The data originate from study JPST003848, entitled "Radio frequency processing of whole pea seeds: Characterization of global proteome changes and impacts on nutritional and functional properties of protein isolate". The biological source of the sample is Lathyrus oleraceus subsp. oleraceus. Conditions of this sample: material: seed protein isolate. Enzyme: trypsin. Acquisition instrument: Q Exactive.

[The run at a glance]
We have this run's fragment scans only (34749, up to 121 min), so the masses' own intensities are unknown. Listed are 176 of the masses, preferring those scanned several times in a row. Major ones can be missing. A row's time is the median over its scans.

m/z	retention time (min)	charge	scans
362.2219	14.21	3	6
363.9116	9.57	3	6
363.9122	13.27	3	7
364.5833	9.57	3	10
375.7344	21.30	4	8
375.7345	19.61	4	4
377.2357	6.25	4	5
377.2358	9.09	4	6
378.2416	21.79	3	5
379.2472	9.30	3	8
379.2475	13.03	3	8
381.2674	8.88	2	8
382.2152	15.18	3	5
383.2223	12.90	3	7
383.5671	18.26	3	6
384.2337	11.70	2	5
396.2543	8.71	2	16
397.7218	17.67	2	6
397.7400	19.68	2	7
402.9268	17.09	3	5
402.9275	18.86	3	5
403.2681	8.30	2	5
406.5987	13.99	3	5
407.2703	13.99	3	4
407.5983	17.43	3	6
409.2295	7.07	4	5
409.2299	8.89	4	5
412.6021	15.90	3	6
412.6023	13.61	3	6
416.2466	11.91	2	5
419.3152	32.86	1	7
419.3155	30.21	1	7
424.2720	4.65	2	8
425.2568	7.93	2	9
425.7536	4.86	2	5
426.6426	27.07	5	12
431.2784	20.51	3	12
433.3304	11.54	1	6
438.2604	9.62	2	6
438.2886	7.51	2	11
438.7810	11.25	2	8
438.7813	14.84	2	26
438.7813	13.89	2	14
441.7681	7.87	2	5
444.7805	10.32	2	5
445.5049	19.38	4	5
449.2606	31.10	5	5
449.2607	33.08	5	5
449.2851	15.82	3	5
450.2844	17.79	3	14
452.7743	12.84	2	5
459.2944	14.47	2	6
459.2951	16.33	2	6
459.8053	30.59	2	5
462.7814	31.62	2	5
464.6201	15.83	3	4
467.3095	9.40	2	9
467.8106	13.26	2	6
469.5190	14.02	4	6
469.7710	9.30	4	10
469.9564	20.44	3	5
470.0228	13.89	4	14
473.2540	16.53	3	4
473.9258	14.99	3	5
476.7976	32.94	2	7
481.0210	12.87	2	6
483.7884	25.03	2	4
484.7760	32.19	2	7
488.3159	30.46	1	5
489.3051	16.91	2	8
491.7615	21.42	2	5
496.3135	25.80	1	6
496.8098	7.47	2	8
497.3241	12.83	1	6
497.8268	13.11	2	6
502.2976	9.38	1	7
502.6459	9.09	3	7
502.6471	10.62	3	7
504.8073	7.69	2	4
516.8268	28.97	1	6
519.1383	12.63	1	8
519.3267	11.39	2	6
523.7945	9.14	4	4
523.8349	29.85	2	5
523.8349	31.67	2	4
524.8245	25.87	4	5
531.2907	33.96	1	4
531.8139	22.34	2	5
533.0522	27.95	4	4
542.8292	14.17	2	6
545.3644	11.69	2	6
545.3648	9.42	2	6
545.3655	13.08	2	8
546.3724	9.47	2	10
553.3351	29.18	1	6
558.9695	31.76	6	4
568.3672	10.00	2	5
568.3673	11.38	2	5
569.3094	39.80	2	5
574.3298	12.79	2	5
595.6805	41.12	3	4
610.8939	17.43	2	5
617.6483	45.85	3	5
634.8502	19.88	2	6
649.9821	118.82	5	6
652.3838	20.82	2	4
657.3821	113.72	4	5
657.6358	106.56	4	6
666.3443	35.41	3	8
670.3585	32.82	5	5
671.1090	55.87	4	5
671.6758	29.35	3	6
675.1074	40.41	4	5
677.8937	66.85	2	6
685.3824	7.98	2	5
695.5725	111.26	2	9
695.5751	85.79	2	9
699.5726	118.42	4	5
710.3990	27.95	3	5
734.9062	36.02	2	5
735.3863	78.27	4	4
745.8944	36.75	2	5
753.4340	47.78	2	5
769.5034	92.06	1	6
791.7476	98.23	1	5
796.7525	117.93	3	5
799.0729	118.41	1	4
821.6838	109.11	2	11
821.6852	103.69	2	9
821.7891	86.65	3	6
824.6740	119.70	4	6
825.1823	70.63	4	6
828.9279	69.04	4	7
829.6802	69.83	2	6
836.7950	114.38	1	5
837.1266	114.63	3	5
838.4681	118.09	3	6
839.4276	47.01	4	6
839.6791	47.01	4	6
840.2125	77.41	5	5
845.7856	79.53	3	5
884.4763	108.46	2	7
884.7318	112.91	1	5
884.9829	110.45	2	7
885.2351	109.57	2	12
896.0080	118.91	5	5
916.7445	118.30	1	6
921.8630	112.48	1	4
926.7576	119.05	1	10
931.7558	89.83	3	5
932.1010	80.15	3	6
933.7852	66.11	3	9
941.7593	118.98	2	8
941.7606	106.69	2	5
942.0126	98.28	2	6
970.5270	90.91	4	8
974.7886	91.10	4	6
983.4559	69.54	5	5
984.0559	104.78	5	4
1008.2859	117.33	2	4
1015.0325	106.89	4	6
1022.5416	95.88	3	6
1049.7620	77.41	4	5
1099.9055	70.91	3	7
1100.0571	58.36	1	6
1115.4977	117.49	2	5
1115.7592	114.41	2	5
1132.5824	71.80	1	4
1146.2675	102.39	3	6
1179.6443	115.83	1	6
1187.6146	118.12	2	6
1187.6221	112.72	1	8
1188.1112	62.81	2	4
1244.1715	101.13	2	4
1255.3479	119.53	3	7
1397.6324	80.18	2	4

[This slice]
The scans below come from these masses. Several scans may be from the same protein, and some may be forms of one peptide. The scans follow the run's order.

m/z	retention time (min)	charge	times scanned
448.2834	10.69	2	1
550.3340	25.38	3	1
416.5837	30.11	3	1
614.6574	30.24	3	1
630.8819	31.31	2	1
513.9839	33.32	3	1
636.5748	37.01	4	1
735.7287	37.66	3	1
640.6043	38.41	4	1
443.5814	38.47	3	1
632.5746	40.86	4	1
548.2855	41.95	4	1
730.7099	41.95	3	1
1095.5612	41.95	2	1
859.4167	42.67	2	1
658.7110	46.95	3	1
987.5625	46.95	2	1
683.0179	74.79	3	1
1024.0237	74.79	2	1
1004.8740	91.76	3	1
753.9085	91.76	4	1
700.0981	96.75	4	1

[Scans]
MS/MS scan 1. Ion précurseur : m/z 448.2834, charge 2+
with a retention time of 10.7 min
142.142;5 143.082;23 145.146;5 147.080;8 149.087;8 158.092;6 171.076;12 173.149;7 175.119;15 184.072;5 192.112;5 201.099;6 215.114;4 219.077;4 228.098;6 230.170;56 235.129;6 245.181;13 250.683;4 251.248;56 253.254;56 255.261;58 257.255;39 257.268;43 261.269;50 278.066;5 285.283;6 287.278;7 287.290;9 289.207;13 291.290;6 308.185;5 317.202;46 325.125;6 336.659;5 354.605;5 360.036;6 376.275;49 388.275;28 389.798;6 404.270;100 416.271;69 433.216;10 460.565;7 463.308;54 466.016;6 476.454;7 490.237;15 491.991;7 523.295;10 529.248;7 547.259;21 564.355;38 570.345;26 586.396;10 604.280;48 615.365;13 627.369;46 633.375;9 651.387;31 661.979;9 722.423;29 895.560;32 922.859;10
Candidate: unidentified

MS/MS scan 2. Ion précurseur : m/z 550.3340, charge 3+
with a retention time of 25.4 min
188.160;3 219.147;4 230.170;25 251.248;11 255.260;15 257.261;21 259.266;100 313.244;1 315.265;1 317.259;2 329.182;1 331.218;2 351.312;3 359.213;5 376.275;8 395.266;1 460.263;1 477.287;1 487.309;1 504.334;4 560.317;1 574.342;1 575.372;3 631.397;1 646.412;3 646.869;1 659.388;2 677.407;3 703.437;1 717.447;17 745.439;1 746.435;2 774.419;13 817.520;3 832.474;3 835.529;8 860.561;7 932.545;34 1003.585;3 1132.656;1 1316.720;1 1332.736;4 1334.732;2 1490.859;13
Candidate: [TMT6plex]-ETK[TMT6plex]DAAAQK[TMT6plex]
Probability: 99%
Source protein: Late embryogenesis abundant protein ECP63-like domain-containing protein (KIW84_062107, A0A9D5A5D8)
Marked peaks: 376.275 is y1, 504.334 is y2, 575.372 is y3, 646.412 is y4, 717.447 is y5, 832.474 is y6, 359.213 is b1, 460.263 is b2, 817.520 is b3, 932.545 is b4, 1003.585 is b5, 487.309 is y2-NH3, 331.218 is a1, 574.342 is internal TK[TMT6plex]D, 230.170 is tag ion

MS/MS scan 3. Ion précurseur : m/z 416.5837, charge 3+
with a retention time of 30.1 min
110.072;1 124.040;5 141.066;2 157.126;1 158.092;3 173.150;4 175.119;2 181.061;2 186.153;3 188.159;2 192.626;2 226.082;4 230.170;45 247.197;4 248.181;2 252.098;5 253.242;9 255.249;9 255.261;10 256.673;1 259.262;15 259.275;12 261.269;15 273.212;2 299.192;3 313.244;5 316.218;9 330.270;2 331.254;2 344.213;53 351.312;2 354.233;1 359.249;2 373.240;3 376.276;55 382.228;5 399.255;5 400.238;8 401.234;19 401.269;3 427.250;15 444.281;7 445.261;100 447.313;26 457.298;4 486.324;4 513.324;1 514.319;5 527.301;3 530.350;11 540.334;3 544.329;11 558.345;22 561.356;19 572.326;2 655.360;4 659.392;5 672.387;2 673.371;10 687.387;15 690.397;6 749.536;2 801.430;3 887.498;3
Candidate: [TMT6plex]-NTLENAK[TMT6plex]
Probability: 99%
Source protein: Late embryogenesis abundant protein ECP63-like domain-containing protein (KIW84_062107, A0A9D5A5D8)
Marked peaks: 376.276 is y1, 447.313 is y2, 561.356 is y3, 690.397 is y4, 344.213 is b1, 445.261 is b2, 558.345 is b3, 687.387 is b4, 801.430 is b5, 359.249 is y1-NH3, 544.329 is y3-NH3, 672.387 is y4-H2O, 673.371 is y4-NH3, 887.498 is y6-NH3, 427.250 is b2-H2O, 540.334 is b3-H2O, 316.218 is a1, 530.350 is a3, 659.392 is a4, 230.170 is tag ion

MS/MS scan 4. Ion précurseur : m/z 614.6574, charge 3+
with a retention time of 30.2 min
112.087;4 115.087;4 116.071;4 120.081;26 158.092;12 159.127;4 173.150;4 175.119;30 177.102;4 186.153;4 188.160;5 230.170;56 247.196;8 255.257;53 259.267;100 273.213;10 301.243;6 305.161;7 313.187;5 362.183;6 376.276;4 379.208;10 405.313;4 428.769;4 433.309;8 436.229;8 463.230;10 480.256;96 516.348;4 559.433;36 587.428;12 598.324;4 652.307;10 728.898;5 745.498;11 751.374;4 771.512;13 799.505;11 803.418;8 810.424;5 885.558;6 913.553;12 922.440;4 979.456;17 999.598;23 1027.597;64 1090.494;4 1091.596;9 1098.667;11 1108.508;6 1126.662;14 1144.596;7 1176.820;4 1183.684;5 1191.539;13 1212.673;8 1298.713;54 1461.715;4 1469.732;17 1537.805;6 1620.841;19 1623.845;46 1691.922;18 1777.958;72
Candidate: [TMT6plex]-K[TMT6plex]M[Oxidation]EGGNVGDTGFR
Probability: 99%
Source protein: Late embryogenesis abundant protein ECP63-like domain-containing protein (KIW84_062107, A0A9D5A5D8)
Marked peaks: 175.119 is y1, 379.208 is y3, 480.256 is y4, 652.307 is y6, 751.374 is y7, 922.440 is y9, 979.456 is y10, 1108.508 is y11, 587.428 is b1, 1091.596 is b6, 158.092 is y1-NH3, 305.161 is y2-NH3, 362.183 is y3-NH3, 463.230 is y4-NH3, 1090.494 is y11-H2O, 1191.539 is y12-CH4SO, 799.505 is b3-CH4SO, 913.553 is b5-CH4SO, 1027.597 is b6-CH4SO, 1126.662 is b7-CH4SO, 1183.684 is b8-CH4SO, 1298.713 is b9-CH4SO, 559.433 is a1, 112.087 is immonium R-NH3, 120.081 is immonium F, 230.170 is tag ion

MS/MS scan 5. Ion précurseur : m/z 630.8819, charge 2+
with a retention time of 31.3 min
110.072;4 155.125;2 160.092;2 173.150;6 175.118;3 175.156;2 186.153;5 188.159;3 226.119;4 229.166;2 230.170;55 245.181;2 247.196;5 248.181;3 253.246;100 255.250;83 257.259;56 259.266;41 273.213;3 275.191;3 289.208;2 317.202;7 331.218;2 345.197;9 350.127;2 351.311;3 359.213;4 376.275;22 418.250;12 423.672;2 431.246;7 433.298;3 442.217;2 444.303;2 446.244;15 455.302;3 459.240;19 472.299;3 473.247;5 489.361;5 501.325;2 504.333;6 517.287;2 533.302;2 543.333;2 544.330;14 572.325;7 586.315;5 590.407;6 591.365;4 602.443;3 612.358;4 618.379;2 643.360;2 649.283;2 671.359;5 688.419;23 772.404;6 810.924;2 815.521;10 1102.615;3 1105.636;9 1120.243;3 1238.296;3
Candidate: [TMT6plex]-SEPQTIK[TMT6plex]
Probability: 55%
Source protein: Ras- protein RABE1a (KIW84_031801, A0A9D4XRM0), if the peptide is right
Marked peaks: 376.275 is y1, 489.361 is y2, 590.407 is y3, 815.521 is y5, 317.202 is b1, 446.244 is b2, 671.359 is b4, 772.404 is b5, 289.208 is a1, 418.250 is a2, 643.360 is a4, 230.170 is tag ion

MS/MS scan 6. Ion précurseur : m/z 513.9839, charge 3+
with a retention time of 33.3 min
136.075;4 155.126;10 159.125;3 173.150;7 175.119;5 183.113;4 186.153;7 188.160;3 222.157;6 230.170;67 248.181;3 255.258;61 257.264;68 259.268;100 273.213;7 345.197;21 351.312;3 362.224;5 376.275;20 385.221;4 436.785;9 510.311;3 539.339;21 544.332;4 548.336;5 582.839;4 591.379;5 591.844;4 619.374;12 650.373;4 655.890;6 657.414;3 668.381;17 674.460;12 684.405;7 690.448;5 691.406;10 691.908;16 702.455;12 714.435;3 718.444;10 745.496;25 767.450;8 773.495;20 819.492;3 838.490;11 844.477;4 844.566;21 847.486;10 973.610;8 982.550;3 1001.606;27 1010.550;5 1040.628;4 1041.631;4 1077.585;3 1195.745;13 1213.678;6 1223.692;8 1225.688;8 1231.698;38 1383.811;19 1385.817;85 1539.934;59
Candidate: [TMT6plex]-DK[TMT6plex]AVEYK[TMT6plex]
Probability: 99%
Source protein: Late embryogenesis abundant protein ECP63-like domain-containing protein (KIW84_062107, A0A9D5A5D8)
Marked peaks: 376.275 is y1, 539.339 is y2, 668.381 is y3, 767.450 is y4, 838.490 is y5, 1195.745 is y6, 345.197 is b1, 702.455 is b2, 773.495 is b3, 436.785 is b4^2, 1001.606 is b5, 582.839 is b6^2, 650.373 is y3-H2O, 674.460 is a2, 745.496 is a3, 973.610 is a5, 1539.934 is p, 657.414 is internal K[TMT6plex]AVE, 136.075 is immonium Y, 230.170 is tag ion

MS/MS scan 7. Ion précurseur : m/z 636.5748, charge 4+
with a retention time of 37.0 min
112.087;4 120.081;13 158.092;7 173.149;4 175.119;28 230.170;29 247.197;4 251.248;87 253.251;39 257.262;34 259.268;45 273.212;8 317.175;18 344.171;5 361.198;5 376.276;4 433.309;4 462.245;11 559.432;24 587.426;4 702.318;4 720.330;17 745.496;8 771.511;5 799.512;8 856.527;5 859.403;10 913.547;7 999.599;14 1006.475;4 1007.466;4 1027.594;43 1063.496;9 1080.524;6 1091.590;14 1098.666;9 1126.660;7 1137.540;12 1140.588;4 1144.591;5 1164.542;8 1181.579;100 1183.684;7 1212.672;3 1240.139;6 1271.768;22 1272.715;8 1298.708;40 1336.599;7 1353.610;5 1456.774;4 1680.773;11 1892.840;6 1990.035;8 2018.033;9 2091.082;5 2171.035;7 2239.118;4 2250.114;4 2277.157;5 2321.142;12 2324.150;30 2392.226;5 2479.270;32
Against scan 4, the neutral mass is about 701.32 Da heavier. The peaks in common include scan 4's b1, b6 and y1. Moved by the same mass: scan 4's y3 to 1080.524 (y8 here), y4 to 1181.579 (y9 here), y6 to 1353.610 (y11 here), y10 to 1680.773 (y15 here).
Candidate: [TMT6plex]-K[TMT6plex]M[Oxidation]EGGNVGDTGFREETWR
Probability: 99%
Source protein: Late embryogenesis abundant protein ECP63-like domain-containing protein (KIW84_062107, A0A9D5A5D8)
Marked peaks: 175.119 is y1, 361.198 is y2, 462.245 is y3, 720.330 is y5, 1080.524 is y8, 1181.579 is y9, 1353.610 is y11, 1680.773 is y15, 587.426 is b1, 1091.590 is b6, 158.092 is y1-NH3, 344.171 is y2-NH3, 702.318 is y5-H2O, 859.403 is y6-NH3, 1006.475 is y7-NH3, 1063.496 is y8-NH3, 1164.542 is y9-NH3, 1336.599 is y11-NH3, 1892.840 is y17-CH4SO, 799.512 is b3-CH4SO, 856.527 is b4-CH4SO, 913.547 is b5-CH4SO, 1027.594 is b6-CH4SO, 1126.660 is b7-CH4SO, 1183.684 is b8-CH4SO, 1298.708 is b9-CH4SO, 1456.774 is b11-CH4SO, 2018.033 is b15-CH4SO, 559.432 is a1, 112.087 is immonium R-NH3, 120.081 is immonium F, 230.170 is tag ion

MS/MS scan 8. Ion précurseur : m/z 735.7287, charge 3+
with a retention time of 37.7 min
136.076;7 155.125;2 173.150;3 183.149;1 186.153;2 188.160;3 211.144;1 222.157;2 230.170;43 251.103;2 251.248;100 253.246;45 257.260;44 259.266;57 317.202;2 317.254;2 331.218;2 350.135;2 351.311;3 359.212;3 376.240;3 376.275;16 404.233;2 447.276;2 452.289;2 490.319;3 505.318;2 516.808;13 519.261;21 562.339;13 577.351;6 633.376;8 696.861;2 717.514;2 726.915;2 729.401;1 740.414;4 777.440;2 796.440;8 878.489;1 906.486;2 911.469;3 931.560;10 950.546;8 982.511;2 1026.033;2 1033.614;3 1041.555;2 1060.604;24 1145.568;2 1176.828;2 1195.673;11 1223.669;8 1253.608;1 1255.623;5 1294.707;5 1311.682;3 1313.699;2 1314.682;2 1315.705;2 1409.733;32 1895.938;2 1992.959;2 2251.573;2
Candidate: [TMT6plex]-EK[TMT6plex]TNEYADYAGEK[TMT6plex]
Probability: 99%
Source protein: Late embryogenesis abundant protein ECP63-like domain-containing protein (KIW84_062107, A0A9D5A5D8)
Marked peaks: 376.275 is y1, 505.318 is y2, 562.339 is y3, 633.376 is y4, 796.440 is y5, 911.469 is y6, 982.511 is y7, 1145.568 is y8, 359.212 is b1, 931.560 is b4, 1060.604 is b5, 1223.669 is b6, 1294.707 is b7, 1409.733 is b8, 696.861 is b8-NH3^2, 331.218 is a1, 1195.673 is a6, 350.135 is internal YAD, 136.076 is immonium Y, 230.170 is tag ion

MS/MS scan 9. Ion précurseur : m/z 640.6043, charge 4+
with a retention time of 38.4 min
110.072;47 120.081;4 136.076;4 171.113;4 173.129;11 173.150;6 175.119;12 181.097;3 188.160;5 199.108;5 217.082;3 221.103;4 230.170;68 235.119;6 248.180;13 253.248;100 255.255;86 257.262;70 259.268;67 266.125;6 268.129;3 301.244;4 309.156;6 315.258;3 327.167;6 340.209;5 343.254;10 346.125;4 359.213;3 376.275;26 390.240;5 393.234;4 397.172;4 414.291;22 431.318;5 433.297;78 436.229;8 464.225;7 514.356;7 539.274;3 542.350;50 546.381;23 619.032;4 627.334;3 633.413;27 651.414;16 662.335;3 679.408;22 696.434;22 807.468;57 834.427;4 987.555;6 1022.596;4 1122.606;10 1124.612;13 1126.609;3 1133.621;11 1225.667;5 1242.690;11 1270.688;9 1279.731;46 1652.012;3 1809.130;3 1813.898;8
Candidate: [TMT6plex]-LAQHQPTQHPTSEELSIGK[TMT6plex]
Probability: 99%
Source protein: small monomeric GTPase (KIW84_040889, A0A9D4X8R2)
Marked peaks: 376.275 is y1, 433.297 is y2, 546.381 is y3, 633.413 is y4, 343.254 is b1, 414.291 is b2, 542.350 is b3, 679.408 is b4, 340.209 is b4^2, 807.468 is b5, 1133.621 is b8, 1270.688 is b9, 1813.898 is b14, 987.555 is b7-H2O, 627.334 is b9-NH3^2, 834.427 is b13-NH3^2, 315.258 is a1, 514.356 is a3, 651.414 is a4, 1242.690 is a9, 309.156 is internal QPT-H2O, 327.167 is internal QPT, 346.125 is internal SEE, 464.225 is internal HQPT, 110.072 is immonium H, 230.170 is tag ion

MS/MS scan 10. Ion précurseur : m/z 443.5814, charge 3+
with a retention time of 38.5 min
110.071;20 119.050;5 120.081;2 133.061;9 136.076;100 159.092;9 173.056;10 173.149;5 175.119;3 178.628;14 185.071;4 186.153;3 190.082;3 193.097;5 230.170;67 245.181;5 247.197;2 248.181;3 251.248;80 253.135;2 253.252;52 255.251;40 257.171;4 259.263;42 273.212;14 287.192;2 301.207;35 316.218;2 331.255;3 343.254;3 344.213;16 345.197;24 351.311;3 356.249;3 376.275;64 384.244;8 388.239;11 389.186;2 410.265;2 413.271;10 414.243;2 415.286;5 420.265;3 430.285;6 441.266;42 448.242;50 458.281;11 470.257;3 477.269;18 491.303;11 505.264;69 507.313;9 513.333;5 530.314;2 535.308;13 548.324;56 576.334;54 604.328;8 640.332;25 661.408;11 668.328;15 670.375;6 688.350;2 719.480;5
Candidate: [TMT6plex]-AM[Oxidation]GYLGDK[TMT6plex]
Probability: 99%
Source protein: Late embryogenesis abundant protein ECP63-like domain-containing protein (KIW84_062107, A0A9D5A5D8)
Marked peaks: 376.275 is y1, 491.303 is y2, 548.324 is y3, 661.408 is y4, 301.207 is b1, 448.242 is b2, 505.264 is b3, 668.328 is b4, 530.314 is y3-H2O, 384.244 is b2-CH4SO, 441.266 is b3-CH4SO, 604.328 is b4-CH4SO, 273.212 is a1, 477.269 is a3, 640.332 is a4, 136.076 is immonium Y, 230.170 is tag ion

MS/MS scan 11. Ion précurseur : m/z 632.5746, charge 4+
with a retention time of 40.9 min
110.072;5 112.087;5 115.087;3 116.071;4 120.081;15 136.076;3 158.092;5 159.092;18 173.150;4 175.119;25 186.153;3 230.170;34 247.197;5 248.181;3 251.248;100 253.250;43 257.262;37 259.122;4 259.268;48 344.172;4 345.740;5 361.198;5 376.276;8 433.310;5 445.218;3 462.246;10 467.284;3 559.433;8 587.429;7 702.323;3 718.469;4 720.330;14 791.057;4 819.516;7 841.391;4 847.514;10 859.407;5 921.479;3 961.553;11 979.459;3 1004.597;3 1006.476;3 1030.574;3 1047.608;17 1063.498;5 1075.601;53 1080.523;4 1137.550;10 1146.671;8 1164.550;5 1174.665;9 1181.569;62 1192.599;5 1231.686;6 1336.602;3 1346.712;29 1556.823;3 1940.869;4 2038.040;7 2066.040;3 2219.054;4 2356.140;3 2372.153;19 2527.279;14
Relative to scan 7, this peptide measures about 16.00 Da lighter. Shared peaks include scan 7's b1, y1, y2, y3, y5, y8 and y9. Shifted by that mass: that scan's b6 to 1075.601.
Candidate: [TMT6plex]-K[TMT6plex]MEGGNVGDTGFREETWR
Probability: 99%
Source protein: Late embryogenesis abundant protein ECP63-like domain-containing protein (KIW84_062107, A0A9D5A5D8)
Marked peaks: 175.119 is y1, 361.198 is y2, 462.246 is y3, 720.330 is y5, 1080.523 is y8, 1181.569 is y9, 1940.869 is y17, 587.429 is b1, 718.469 is b2, 847.514 is b3, 961.553 is b5, 1075.601 is b6, 1174.665 is b7, 1231.686 is b8, 1346.712 is b9, 2066.040 is b15, 158.092 is y1-NH3, 344.172 is y2-NH3, 445.218 is y3-NH3, 702.323 is y5-H2O, 859.407 is y6-NH3, 1006.476 is y7-NH3, 1063.498 is y8-NH3, 1164.550 is y9-NH3, 1336.602 is y11-NH3, 559.433 is a1, 819.516 is a3, 1047.608 is a6, 1146.671 is a7, 2038.040 is a15, 2527.279 is p, 112.087 is immonium R-NH3, 120.081 is immonium F, 159.092 is immonium W, 230.170 is tag ion

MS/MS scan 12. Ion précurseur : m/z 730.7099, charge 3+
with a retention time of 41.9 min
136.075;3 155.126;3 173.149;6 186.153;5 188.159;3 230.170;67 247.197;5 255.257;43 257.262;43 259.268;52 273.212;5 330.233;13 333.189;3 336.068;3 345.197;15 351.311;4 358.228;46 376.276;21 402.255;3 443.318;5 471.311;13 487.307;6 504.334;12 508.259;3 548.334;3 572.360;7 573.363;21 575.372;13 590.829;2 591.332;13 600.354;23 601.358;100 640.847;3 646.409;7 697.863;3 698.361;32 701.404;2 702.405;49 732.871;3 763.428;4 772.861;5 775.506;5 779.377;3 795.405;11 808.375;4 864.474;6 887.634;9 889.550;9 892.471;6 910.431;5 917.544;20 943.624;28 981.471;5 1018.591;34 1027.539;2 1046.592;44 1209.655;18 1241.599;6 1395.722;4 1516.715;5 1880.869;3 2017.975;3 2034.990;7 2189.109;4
Candidate: [+229.1629]-DK[+229.1629]TNEYADC[+45.9877]AAQK[+229.1629]
Probability: 90%
Source protein: Late embryogenesis abundant protein ECP63-like domain-containing protein (KIW84_062107, A0A9D5A5D8)
Marked peaks: 376.276 is y1, 504.334 is y2, 575.372 is y3, 646.409 is y4, 795.405 is y5, 910.431 is y6, 981.471 is y7, 345.197 is b1, 402.255 is b3^2, 917.544 is b4, 1046.592 is b5, 1209.655 is b6, 640.847 is b7^2, 1395.722 is b8, 698.361 is b8^2, 772.861 is b9^2, 808.375 is b10^2, 487.307 is y2-NH3, 775.506 is a3, 889.550 is a4, 1018.591 is a5, 336.068 is internal ADC[+45.9877], 136.075 is immonium Y, 230.170 is tag ion

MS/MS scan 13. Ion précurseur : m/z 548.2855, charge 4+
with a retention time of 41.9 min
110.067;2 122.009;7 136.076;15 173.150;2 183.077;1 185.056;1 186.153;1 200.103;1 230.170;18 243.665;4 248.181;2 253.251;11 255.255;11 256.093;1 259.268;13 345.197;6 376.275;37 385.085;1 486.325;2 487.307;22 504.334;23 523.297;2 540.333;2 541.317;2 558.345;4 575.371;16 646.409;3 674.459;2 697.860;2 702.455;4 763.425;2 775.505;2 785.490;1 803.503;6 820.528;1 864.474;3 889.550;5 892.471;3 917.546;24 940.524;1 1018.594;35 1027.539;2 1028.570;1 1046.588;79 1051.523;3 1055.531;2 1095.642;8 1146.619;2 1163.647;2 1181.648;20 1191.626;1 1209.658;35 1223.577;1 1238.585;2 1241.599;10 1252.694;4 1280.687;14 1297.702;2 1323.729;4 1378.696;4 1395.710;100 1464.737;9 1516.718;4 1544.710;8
The same neutral mass as scan 12, in a different charge state and at about the same time. Recurring here: scan 12's b4, b5, b6, b8, y1, y2, y3 and y4.
Candidate: [+229.1629]-DK[+229.1629]TNEYADC[+45.9877]AAQK[+229.1629]
Probability: 90%
Source protein: Late embryogenesis abundant protein ECP63-like domain-containing protein (KIW84_062107, A0A9D5A5D8)
Marked peaks: 376.275 is y1, 504.334 is y2, 575.371 is y3, 646.409 is y4, 345.197 is b1, 702.455 is b2, 803.503 is b3, 917.546 is b4, 1046.588 is b5, 1209.658 is b6, 1280.687 is b7, 1395.710 is b8, 1544.710 is b9, 486.325 is y2-H2O, 487.307 is y2-NH3, 558.345 is y3-NH3, 785.490 is b3-H2O, 1028.570 is b5-H2O, 1378.696 is b8-NH3, 674.459 is a2, 775.505 is a3, 889.550 is a4, 1018.594 is a5, 1252.694 is a7, 1516.718 is a9, 200.103 is internal AQ, 136.076 is immonium Y, 230.170 is tag ion

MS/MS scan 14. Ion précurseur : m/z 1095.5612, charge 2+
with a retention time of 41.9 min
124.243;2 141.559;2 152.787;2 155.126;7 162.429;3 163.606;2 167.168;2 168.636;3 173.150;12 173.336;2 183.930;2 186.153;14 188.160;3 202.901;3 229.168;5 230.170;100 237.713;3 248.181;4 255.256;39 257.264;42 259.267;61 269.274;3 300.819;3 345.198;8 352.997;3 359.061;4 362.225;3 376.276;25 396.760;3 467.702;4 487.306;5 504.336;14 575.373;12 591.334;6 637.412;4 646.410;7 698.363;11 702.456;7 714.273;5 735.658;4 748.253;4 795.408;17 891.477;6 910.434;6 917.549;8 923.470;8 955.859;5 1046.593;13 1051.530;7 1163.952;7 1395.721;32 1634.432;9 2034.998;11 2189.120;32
The same neutral mass as scan 12, in a different charge state and at about the same time. Shared peaks include that scan's b8, b8^2, y1, y2, y3, y4, y5 and y6.
Candidate: [+229.1629]-DK[+229.1629]TNEYADC[+45.9877]AAQK[+229.1629]
Probability: 90%
Source protein: Late embryogenesis abundant protein ECP63-like domain-containing protein (KIW84_062107, A0A9D5A5D8)
Marked peaks: 376.276 is y1, 504.336 is y2, 575.373 is y3, 646.410 is y4, 795.408 is y5, 910.434 is y6, 923.470 is y12^2, 345.198 is b1, 702.456 is b2, 917.549 is b4, 1046.593 is b5, 1395.721 is b8, 698.363 is b8^2, 487.306 is y2-NH3, 230.170 is tag ion

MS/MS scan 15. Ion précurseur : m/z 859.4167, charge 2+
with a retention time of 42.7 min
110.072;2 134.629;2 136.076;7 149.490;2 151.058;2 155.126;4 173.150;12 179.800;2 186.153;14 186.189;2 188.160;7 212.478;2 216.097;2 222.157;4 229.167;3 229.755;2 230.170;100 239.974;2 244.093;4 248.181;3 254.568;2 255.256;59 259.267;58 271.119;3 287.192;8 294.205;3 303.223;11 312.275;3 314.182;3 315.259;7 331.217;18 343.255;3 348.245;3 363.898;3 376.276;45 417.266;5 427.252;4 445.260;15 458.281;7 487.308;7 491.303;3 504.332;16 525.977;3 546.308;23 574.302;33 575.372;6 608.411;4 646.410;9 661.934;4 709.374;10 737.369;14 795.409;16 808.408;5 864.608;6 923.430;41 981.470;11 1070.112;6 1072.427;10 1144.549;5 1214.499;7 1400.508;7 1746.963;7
Relative to scan 14, the neutral mass is about 472.29 Da lighter. Recurring here: scan 14's y1, y2, y3, y4 and y5. Moved by the same mass: scan 14's b4 to 445.260 (b2 here), b5 to 574.302 (b3 here), b8 to 923.430 (b6 here).
Candidate: [+229.1629]-TNEYADC[+45.9877]AAQK[+229.1629]
Probability: 90%
Source protein: Late embryogenesis abundant protein ECP63-like domain-containing protein (KIW84_062107, A0A9D5A5D8)
Marked peaks: 376.276 is y1, 504.332 is y2, 575.372 is y3, 646.410 is y4, 795.409 is y5, 981.470 is y7, 331.217 is b1, 445.260 is b2, 574.302 is b3, 737.369 is b4, 808.408 is b5, 923.430 is b6, 1072.427 is b7, 1214.499 is b9, 487.308 is y2-NH3, 427.252 is b2-H2O, 303.223 is a1, 417.266 is a2, 546.308 is a3, 709.374 is a4, 216.097 is internal NE-CO, 244.093 is internal NE, 136.076 is immonium Y, 230.170 is tag ion

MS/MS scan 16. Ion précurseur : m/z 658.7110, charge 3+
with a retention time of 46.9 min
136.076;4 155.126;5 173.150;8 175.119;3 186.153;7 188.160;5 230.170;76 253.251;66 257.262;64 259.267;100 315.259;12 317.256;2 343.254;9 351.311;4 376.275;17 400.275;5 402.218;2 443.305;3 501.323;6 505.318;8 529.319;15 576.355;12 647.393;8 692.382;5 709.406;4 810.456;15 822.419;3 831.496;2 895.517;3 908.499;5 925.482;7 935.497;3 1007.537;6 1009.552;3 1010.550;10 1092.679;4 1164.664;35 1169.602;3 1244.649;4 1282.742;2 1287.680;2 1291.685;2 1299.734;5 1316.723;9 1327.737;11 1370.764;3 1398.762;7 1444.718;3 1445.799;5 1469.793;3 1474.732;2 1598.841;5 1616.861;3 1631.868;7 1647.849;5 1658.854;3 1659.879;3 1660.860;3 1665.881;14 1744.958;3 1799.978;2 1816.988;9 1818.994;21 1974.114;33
Candidate: [TMT6plex]-LGEYK[TMT6plex]DYAAEK[TMT6plex]
Probability: 99%
Source protein: Late embryogenesis abundant protein ECP63-like domain-containing protein (KIW84_062107, A0A9D5A5D8)
Marked peaks: 376.275 is y1, 505.318 is y2, 576.355 is y3, 647.393 is y4, 810.456 is y5, 925.482 is y6, 1282.742 is y7, 1445.799 is y8, 1631.868 is y10, 343.254 is b1, 400.275 is b2, 529.319 is b3, 692.382 is b4, 1164.664 is b6, 1327.737 is b7, 1398.762 is b8, 1469.793 is b9, 1598.841 is b10, 315.259 is a1, 501.323 is a3, 1299.734 is a7, 1370.764 is a8, 1974.114 is p, 136.076 is immonium Y, 230.170 is tag ion

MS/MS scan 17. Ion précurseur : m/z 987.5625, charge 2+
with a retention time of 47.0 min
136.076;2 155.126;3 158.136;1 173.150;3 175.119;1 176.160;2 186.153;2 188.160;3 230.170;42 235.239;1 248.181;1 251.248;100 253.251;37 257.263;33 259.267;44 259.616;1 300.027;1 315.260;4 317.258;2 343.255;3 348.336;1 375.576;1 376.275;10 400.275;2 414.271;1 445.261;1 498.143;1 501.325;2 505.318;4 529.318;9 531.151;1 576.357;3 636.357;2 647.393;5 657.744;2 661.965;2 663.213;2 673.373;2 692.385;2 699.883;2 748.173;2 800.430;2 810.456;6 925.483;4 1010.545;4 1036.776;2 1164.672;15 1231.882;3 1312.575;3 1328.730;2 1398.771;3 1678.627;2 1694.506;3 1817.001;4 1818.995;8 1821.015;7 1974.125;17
The same neutral mass as scan 16, in a different charge state and at about the same time. Shared peaks include that scan's b6, b8, y1, y2, y3, y4, y5 and y6.
Candidate: [TMT6plex]-LGEYK[TMT6plex]DYAAEK[TMT6plex]
Probability: 99%
Source protein: Late embryogenesis abundant protein ECP63-like domain-containing protein (KIW84_062107, A0A9D5A5D8)
Marked peaks: 376.275 is y1, 505.318 is y2, 576.357 is y3, 647.393 is y4, 810.456 is y5, 925.483 is y6, 343.255 is b1, 400.275 is b2, 529.318 is b3, 692.385 is b4, 1164.672 is b6, 1398.771 is b8, 699.883 is b8^2, 315.260 is a1, 501.325 is a3, 1974.125 is p, 136.076 is immonium Y, 230.170 is tag ion

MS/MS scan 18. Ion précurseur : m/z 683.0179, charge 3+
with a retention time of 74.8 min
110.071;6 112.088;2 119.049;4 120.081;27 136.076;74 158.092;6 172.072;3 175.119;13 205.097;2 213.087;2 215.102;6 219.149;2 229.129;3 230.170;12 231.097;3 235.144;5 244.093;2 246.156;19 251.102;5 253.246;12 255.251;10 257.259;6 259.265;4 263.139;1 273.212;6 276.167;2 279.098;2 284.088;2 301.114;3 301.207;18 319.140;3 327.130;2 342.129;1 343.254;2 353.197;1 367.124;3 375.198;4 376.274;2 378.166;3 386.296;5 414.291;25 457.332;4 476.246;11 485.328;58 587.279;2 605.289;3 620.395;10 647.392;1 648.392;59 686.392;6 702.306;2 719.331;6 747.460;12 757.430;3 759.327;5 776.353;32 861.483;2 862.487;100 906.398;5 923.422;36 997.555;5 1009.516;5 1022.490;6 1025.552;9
Candidate: [TMT6plex]-ALAYVDYVFGNETEAR
Probability: 99%
Source protein: Adenosine kinase (KIW84_061963, A0A9D5A7P3)
Marked peaks: 175.119 is y1, 246.156 is y2, 375.198 is y3, 476.246 is y4, 605.289 is y5, 719.331 is y6, 776.353 is y7, 923.422 is y8, 1022.490 is y9, 301.207 is b1, 414.291 is b2, 485.328 is b3, 648.392 is b4, 747.460 is b5, 862.487 is b6, 1025.552 is b7, 158.092 is y1-NH3, 229.129 is y2-NH3, 587.279 is y5-H2O, 702.306 is y6-NH3, 759.327 is y7-NH3, 906.398 is y8-NH3, 273.212 is a1, 386.296 is a2, 457.332 is a3, 620.395 is a4, 997.555 is a7, 172.072 is internal GN, 205.097 is internal FG, 213.087 is internal ET-H2O, 215.102 is internal VD, 231.097 is internal ET, 235.144 is internal YV-CO, 244.093 is internal NE, 251.102 is internal DY-CO, 263.139 is internal YV, 279.098 is internal DY, 301.114 is internal GNE, 319.140 is internal FGN, 378.166 is internal YVD, 112.088 is immonium R-NH3, 120.081 is immonium F, 136.076 is immonium Y, 230.170 is tag ion

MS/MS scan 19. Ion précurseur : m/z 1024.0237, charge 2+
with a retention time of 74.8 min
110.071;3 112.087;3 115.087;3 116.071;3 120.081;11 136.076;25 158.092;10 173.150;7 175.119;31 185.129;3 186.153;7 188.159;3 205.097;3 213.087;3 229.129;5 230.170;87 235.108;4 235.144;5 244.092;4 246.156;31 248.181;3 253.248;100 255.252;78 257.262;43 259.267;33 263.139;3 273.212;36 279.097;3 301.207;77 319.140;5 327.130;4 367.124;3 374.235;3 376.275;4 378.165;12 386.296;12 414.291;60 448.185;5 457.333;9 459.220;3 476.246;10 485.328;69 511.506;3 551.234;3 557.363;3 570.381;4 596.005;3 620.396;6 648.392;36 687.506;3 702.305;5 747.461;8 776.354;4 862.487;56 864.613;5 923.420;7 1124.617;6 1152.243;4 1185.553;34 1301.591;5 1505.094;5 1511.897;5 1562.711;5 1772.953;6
Same neutral mass as scan 18, at another charge and at about the same time. Recurring here: scan 18's b4, b5, b6, y1, y2, y4, y7 and y8.
Candidate: [TMT6plex]-ALAYVDYVFGNETEAR
Probability: 99%
Source protein: Adenosine kinase (KIW84_061963, A0A9D5A7P3)
Marked peaks: 175.119 is y1, 246.156 is y2, 476.246 is y4, 776.354 is y7, 923.420 is y8, 1185.553 is y10, 1562.711 is y13, 301.207 is b1, 414.291 is b2, 485.328 is b3, 648.392 is b4, 747.461 is b5, 862.487 is b6, 1124.617 is b8, 158.092 is y1-NH3, 229.129 is y2-NH3, 459.220 is y4-NH3, 702.305 is y6-NH3, 273.212 is a1, 386.296 is a2, 457.333 is a3, 620.396 is a4, 185.129 is internal LA, 205.097 is internal FG, 235.108 is internal AY, 235.144 is internal YV-CO, 244.092 is internal NE, 263.139 is internal YV, 279.097 is internal DY, 319.140 is internal FGN, 378.165 is internal YVD, 448.185 is internal FGNE, 112.087 is immonium R-NH3, 120.081 is immonium F, 136.076 is immonium Y, 230.170 is tag ion

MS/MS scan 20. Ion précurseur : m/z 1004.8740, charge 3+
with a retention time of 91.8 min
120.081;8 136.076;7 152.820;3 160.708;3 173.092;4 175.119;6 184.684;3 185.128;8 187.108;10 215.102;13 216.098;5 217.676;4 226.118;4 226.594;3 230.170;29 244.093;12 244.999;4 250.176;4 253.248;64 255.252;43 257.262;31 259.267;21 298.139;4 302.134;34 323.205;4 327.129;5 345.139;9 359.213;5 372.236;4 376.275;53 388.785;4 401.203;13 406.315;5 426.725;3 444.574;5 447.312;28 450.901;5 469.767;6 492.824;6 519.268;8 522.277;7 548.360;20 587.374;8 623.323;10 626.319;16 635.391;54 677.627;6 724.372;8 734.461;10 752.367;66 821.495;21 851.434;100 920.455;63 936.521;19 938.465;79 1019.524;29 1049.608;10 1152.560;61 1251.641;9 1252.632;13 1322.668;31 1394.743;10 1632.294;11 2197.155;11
Candidate: [TMT6plex]-EYTEVSVDVALLATNELDSVSTAK[TMT6plex]
Probability: 99%
Source protein: Xaa-Pro aminopeptidase (KIW84_024668, A0A9D5BD02)
Marked peaks: 376.275 is y1, 447.312 is y2, 548.360 is y3, 635.391 is y4, 734.461 is y5, 821.495 is y6, 936.521 is y7, 1049.608 is y8, 359.213 is b1, 522.277 is b2, 623.323 is b3, 752.367 is b4, 851.434 is b5, 938.465 is b6, 1152.560 is b8, 1251.641 is b9, 1322.668 is b10, 724.372 is y12-NH3^2, 920.455 is b6-H2O, 1019.524 is b7-H2O, 173.092 is internal AT, 185.128 is internal AL, 187.108 is internal VS, 215.102 is internal VD, 216.098 is internal TN, 244.093 is internal NE, 302.134 is internal SVD, 327.129 is internal TNE-H2O, 345.139 is internal TNE, 401.203 is internal VSVD, 136.076 is immonium Y, 230.170 is tag ion

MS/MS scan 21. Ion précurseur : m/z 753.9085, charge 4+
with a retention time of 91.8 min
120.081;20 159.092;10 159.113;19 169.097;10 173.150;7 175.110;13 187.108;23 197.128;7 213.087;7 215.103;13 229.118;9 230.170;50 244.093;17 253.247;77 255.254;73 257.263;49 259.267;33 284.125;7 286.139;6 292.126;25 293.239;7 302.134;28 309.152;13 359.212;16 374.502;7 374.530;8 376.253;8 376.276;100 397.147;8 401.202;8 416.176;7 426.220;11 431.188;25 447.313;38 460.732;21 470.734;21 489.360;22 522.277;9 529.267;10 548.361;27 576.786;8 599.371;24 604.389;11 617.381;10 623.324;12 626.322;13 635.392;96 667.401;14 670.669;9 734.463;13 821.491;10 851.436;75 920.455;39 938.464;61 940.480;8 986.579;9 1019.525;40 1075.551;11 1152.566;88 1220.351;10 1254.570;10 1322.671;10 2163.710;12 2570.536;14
Same neutral mass as scan 20, at another charge and at about the same time. Recurring here: scan 20's b8, b10, y1, y2, y3, y4, y5 and y6.
Candidate: [TMT6plex]-EYTEVSVDVALLATNELDSVSTAK[TMT6plex]
Probability: 99%
Source protein: Xaa-Pro aminopeptidase (KIW84_024668, A0A9D5BD02)
Marked peaks: 376.276 is y1, 447.313 is y2, 548.361 is y3, 635.392 is y4, 734.463 is y5, 821.491 is y6, 359.212 is b1, 522.277 is b2, 623.324 is b3, 851.436 is b5, 938.464 is b6, 1152.566 is b8, 1322.671 is b10, 617.381 is y4-H2O, 920.455 is b6-H2O, 1019.525 is b7-H2O, 159.113 is internal VS-CO, 169.097 is internal VS-H2O, 187.108 is internal VS, 215.103 is internal VD, 229.118 is internal EV, 244.093 is internal NE, 284.125 is internal SVD-H2O, 286.139 is internal DVA, 302.134 is internal SVD, 401.202 is internal VSVD, 416.176 is internal ATNE, 230.170 is tag ion

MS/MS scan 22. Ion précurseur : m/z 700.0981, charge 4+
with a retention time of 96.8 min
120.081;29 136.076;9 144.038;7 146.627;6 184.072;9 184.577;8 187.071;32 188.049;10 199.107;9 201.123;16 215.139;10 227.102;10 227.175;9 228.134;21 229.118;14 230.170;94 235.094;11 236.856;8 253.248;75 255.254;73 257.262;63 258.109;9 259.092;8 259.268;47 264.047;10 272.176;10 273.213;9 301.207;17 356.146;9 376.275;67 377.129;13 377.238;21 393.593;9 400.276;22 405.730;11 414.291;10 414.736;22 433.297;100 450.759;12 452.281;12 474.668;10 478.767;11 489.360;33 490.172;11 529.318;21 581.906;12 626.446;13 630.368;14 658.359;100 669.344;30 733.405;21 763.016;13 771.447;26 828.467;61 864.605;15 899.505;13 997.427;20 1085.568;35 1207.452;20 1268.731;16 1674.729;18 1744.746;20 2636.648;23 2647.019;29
Candidate: [+229.1629]-AVEELGAGEILLNC[+45.9877]IDC[+45.9877]DGQGK[+229.1629]
Probability: 90%
Source protein: Imidazole glycerol phosphate synthase hisHF (KIW84_054929, A0A9D4WXC4)
Marked peaks: 376.275 is y1, 433.297 is y2, 733.405 is y5, 997.427 is y7, 301.207 is b1, 400.276 is b2, 529.318 is b3, 658.359 is b4, 771.447 is b5, 828.467 is b6, 899.505 is b7, 1085.568 is b9, 273.213 is a1, 630.368 is a4, 258.109 is internal AGE, 377.129 is internal LNC[+45.9877], 230.170 is tag ion

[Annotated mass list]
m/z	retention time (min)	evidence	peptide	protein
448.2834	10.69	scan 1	unknown	-
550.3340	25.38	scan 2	[TMT6plex]-ETK[TMT6plex]DAAAQK[TMT6plex]	Late embryogenesis abundant protein ECP63-like domain-containing protein (A0A9D5A5D8)
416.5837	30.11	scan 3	[TMT6plex]-NTLENAK[TMT6plex]	Late embryogenesis abundant protein ECP63-like domain-containing protein (A0A9D5A5D8)
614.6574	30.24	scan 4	[TMT6plex]-K[TMT6plex]M[Oxidation]EGGNVGDTGFR	Late embryogenesis abundant protein ECP63-like domain-containing protein (A0A9D5A5D8)
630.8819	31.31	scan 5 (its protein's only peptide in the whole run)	[TMT6plex]-SEPQTIK[TMT6plex] (uncertain)	Ras- protein RABE1a (A0A9D4XRM0), if the peptide is right (rests on one peptide)
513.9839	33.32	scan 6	[TMT6plex]-DK[TMT6plex]AVEYK[TMT6plex]	Late embryogenesis abundant protein ECP63-like domain-containing protein (A0A9D5A5D8)
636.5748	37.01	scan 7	[TMT6plex]-K[TMT6plex]M[Oxidation]EGGNVGDTGFREETWR	Late embryogenesis abundant protein ECP63-like domain-containing protein (A0A9D5A5D8)
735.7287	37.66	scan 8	[TMT6plex]-EK[TMT6plex]TNEYADYAGEK[TMT6plex]	Late embryogenesis abundant protein ECP63-like domain-containing protein (A0A9D5A5D8)
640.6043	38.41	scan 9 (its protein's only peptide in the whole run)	[TMT6plex]-LAQHQPTQHPTSEELSIGK[TMT6plex]	small monomeric GTPase (A0A9D4X8R2) (rests on one peptide)
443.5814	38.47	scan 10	[TMT6plex]-AM[Oxidation]GYLGDK[TMT6plex]	Late embryogenesis abundant protein ECP63-like domain-containing protein (A0A9D5A5D8)
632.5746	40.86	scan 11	[TMT6plex]-K[TMT6plex]MEGGNVGDTGFREETWR	Late embryogenesis abundant protein ECP63-like domain-containing protein (A0A9D5A5D8)
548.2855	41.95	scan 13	[+229.1629]-DK[+229.1629]TNEYADC[+45.9877]AAQK[+229.1629]	Late embryogenesis abundant protein ECP63-like domain-containing protein (A0A9D5A5D8)
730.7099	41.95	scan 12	[+229.1629]-DK[+229.1629]TNEYADC[+45.9877]AAQK[+229.1629]	Late embryogenesis abundant protein ECP63-like domain-containing protein (A0A9D5A5D8)
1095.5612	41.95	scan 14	[+229.1629]-DK[+229.1629]TNEYADC[+45.9877]AAQK[+229.1629]	Late embryogenesis abundant protein ECP63-like domain-containing protein (A0A9D5A5D8)
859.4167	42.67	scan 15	[+229.1629]-TNEYADC[+45.9877]AAQK[+229.1629]	Late embryogenesis abundant protein ECP63-like domain-containing protein (A0A9D5A5D8)
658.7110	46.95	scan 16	[TMT6plex]-LGEYK[TMT6plex]DYAAEK[TMT6plex]	Late embryogenesis abundant protein ECP63-like domain-containing protein (A0A9D5A5D8)
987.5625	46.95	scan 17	[TMT6plex]-LGEYK[TMT6plex]DYAAEK[TMT6plex]	Late embryogenesis abundant protein ECP63-like domain-containing protein (A0A9D5A5D8)
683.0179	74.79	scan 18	[TMT6plex]-ALAYVDYVFGNETEAR	Adenosine kinase (A0A9D5A7P3)
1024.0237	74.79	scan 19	[TMT6plex]-ALAYVDYVFGNETEAR	Adenosine kinase (A0A9D5A7P3)
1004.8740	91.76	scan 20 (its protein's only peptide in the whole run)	[TMT6plex]-EYTEVSVDVALLATNELDSVSTAK[TMT6plex]	Xaa-Pro aminopeptidase (A0A9D5BD02) (rests on one peptide)
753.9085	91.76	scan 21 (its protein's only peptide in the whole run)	[TMT6plex]-EYTEVSVDVALLATNELDSVSTAK[TMT6plex]	Xaa-Pro aminopeptidase (A0A9D5BD02) (rests on one peptide)
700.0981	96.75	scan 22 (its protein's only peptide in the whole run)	[+229.1629]-AVEELGAGEILLNC[+45.9877]IDC[+45.9877]DGQGK[+229.1629]	Imidazole glycerol phosphate synthase hisHF (A0A9D4WXC4) (rests on one peptide)

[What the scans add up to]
- Scans 2, 3, 4, 6, 7, 8, 10, 11, 12, 13, 14, 15, 16 and 17: 10 peptides of Late embryogenesis abundant protein ECP63-like domain-containing protein (KIW84_062107, A0A9D5A5D8). These scans cover residues 46-52, 126-134, 155-167, 177-189, 195-201, 219-229, 244-251 and 302-319 of its 373 residues.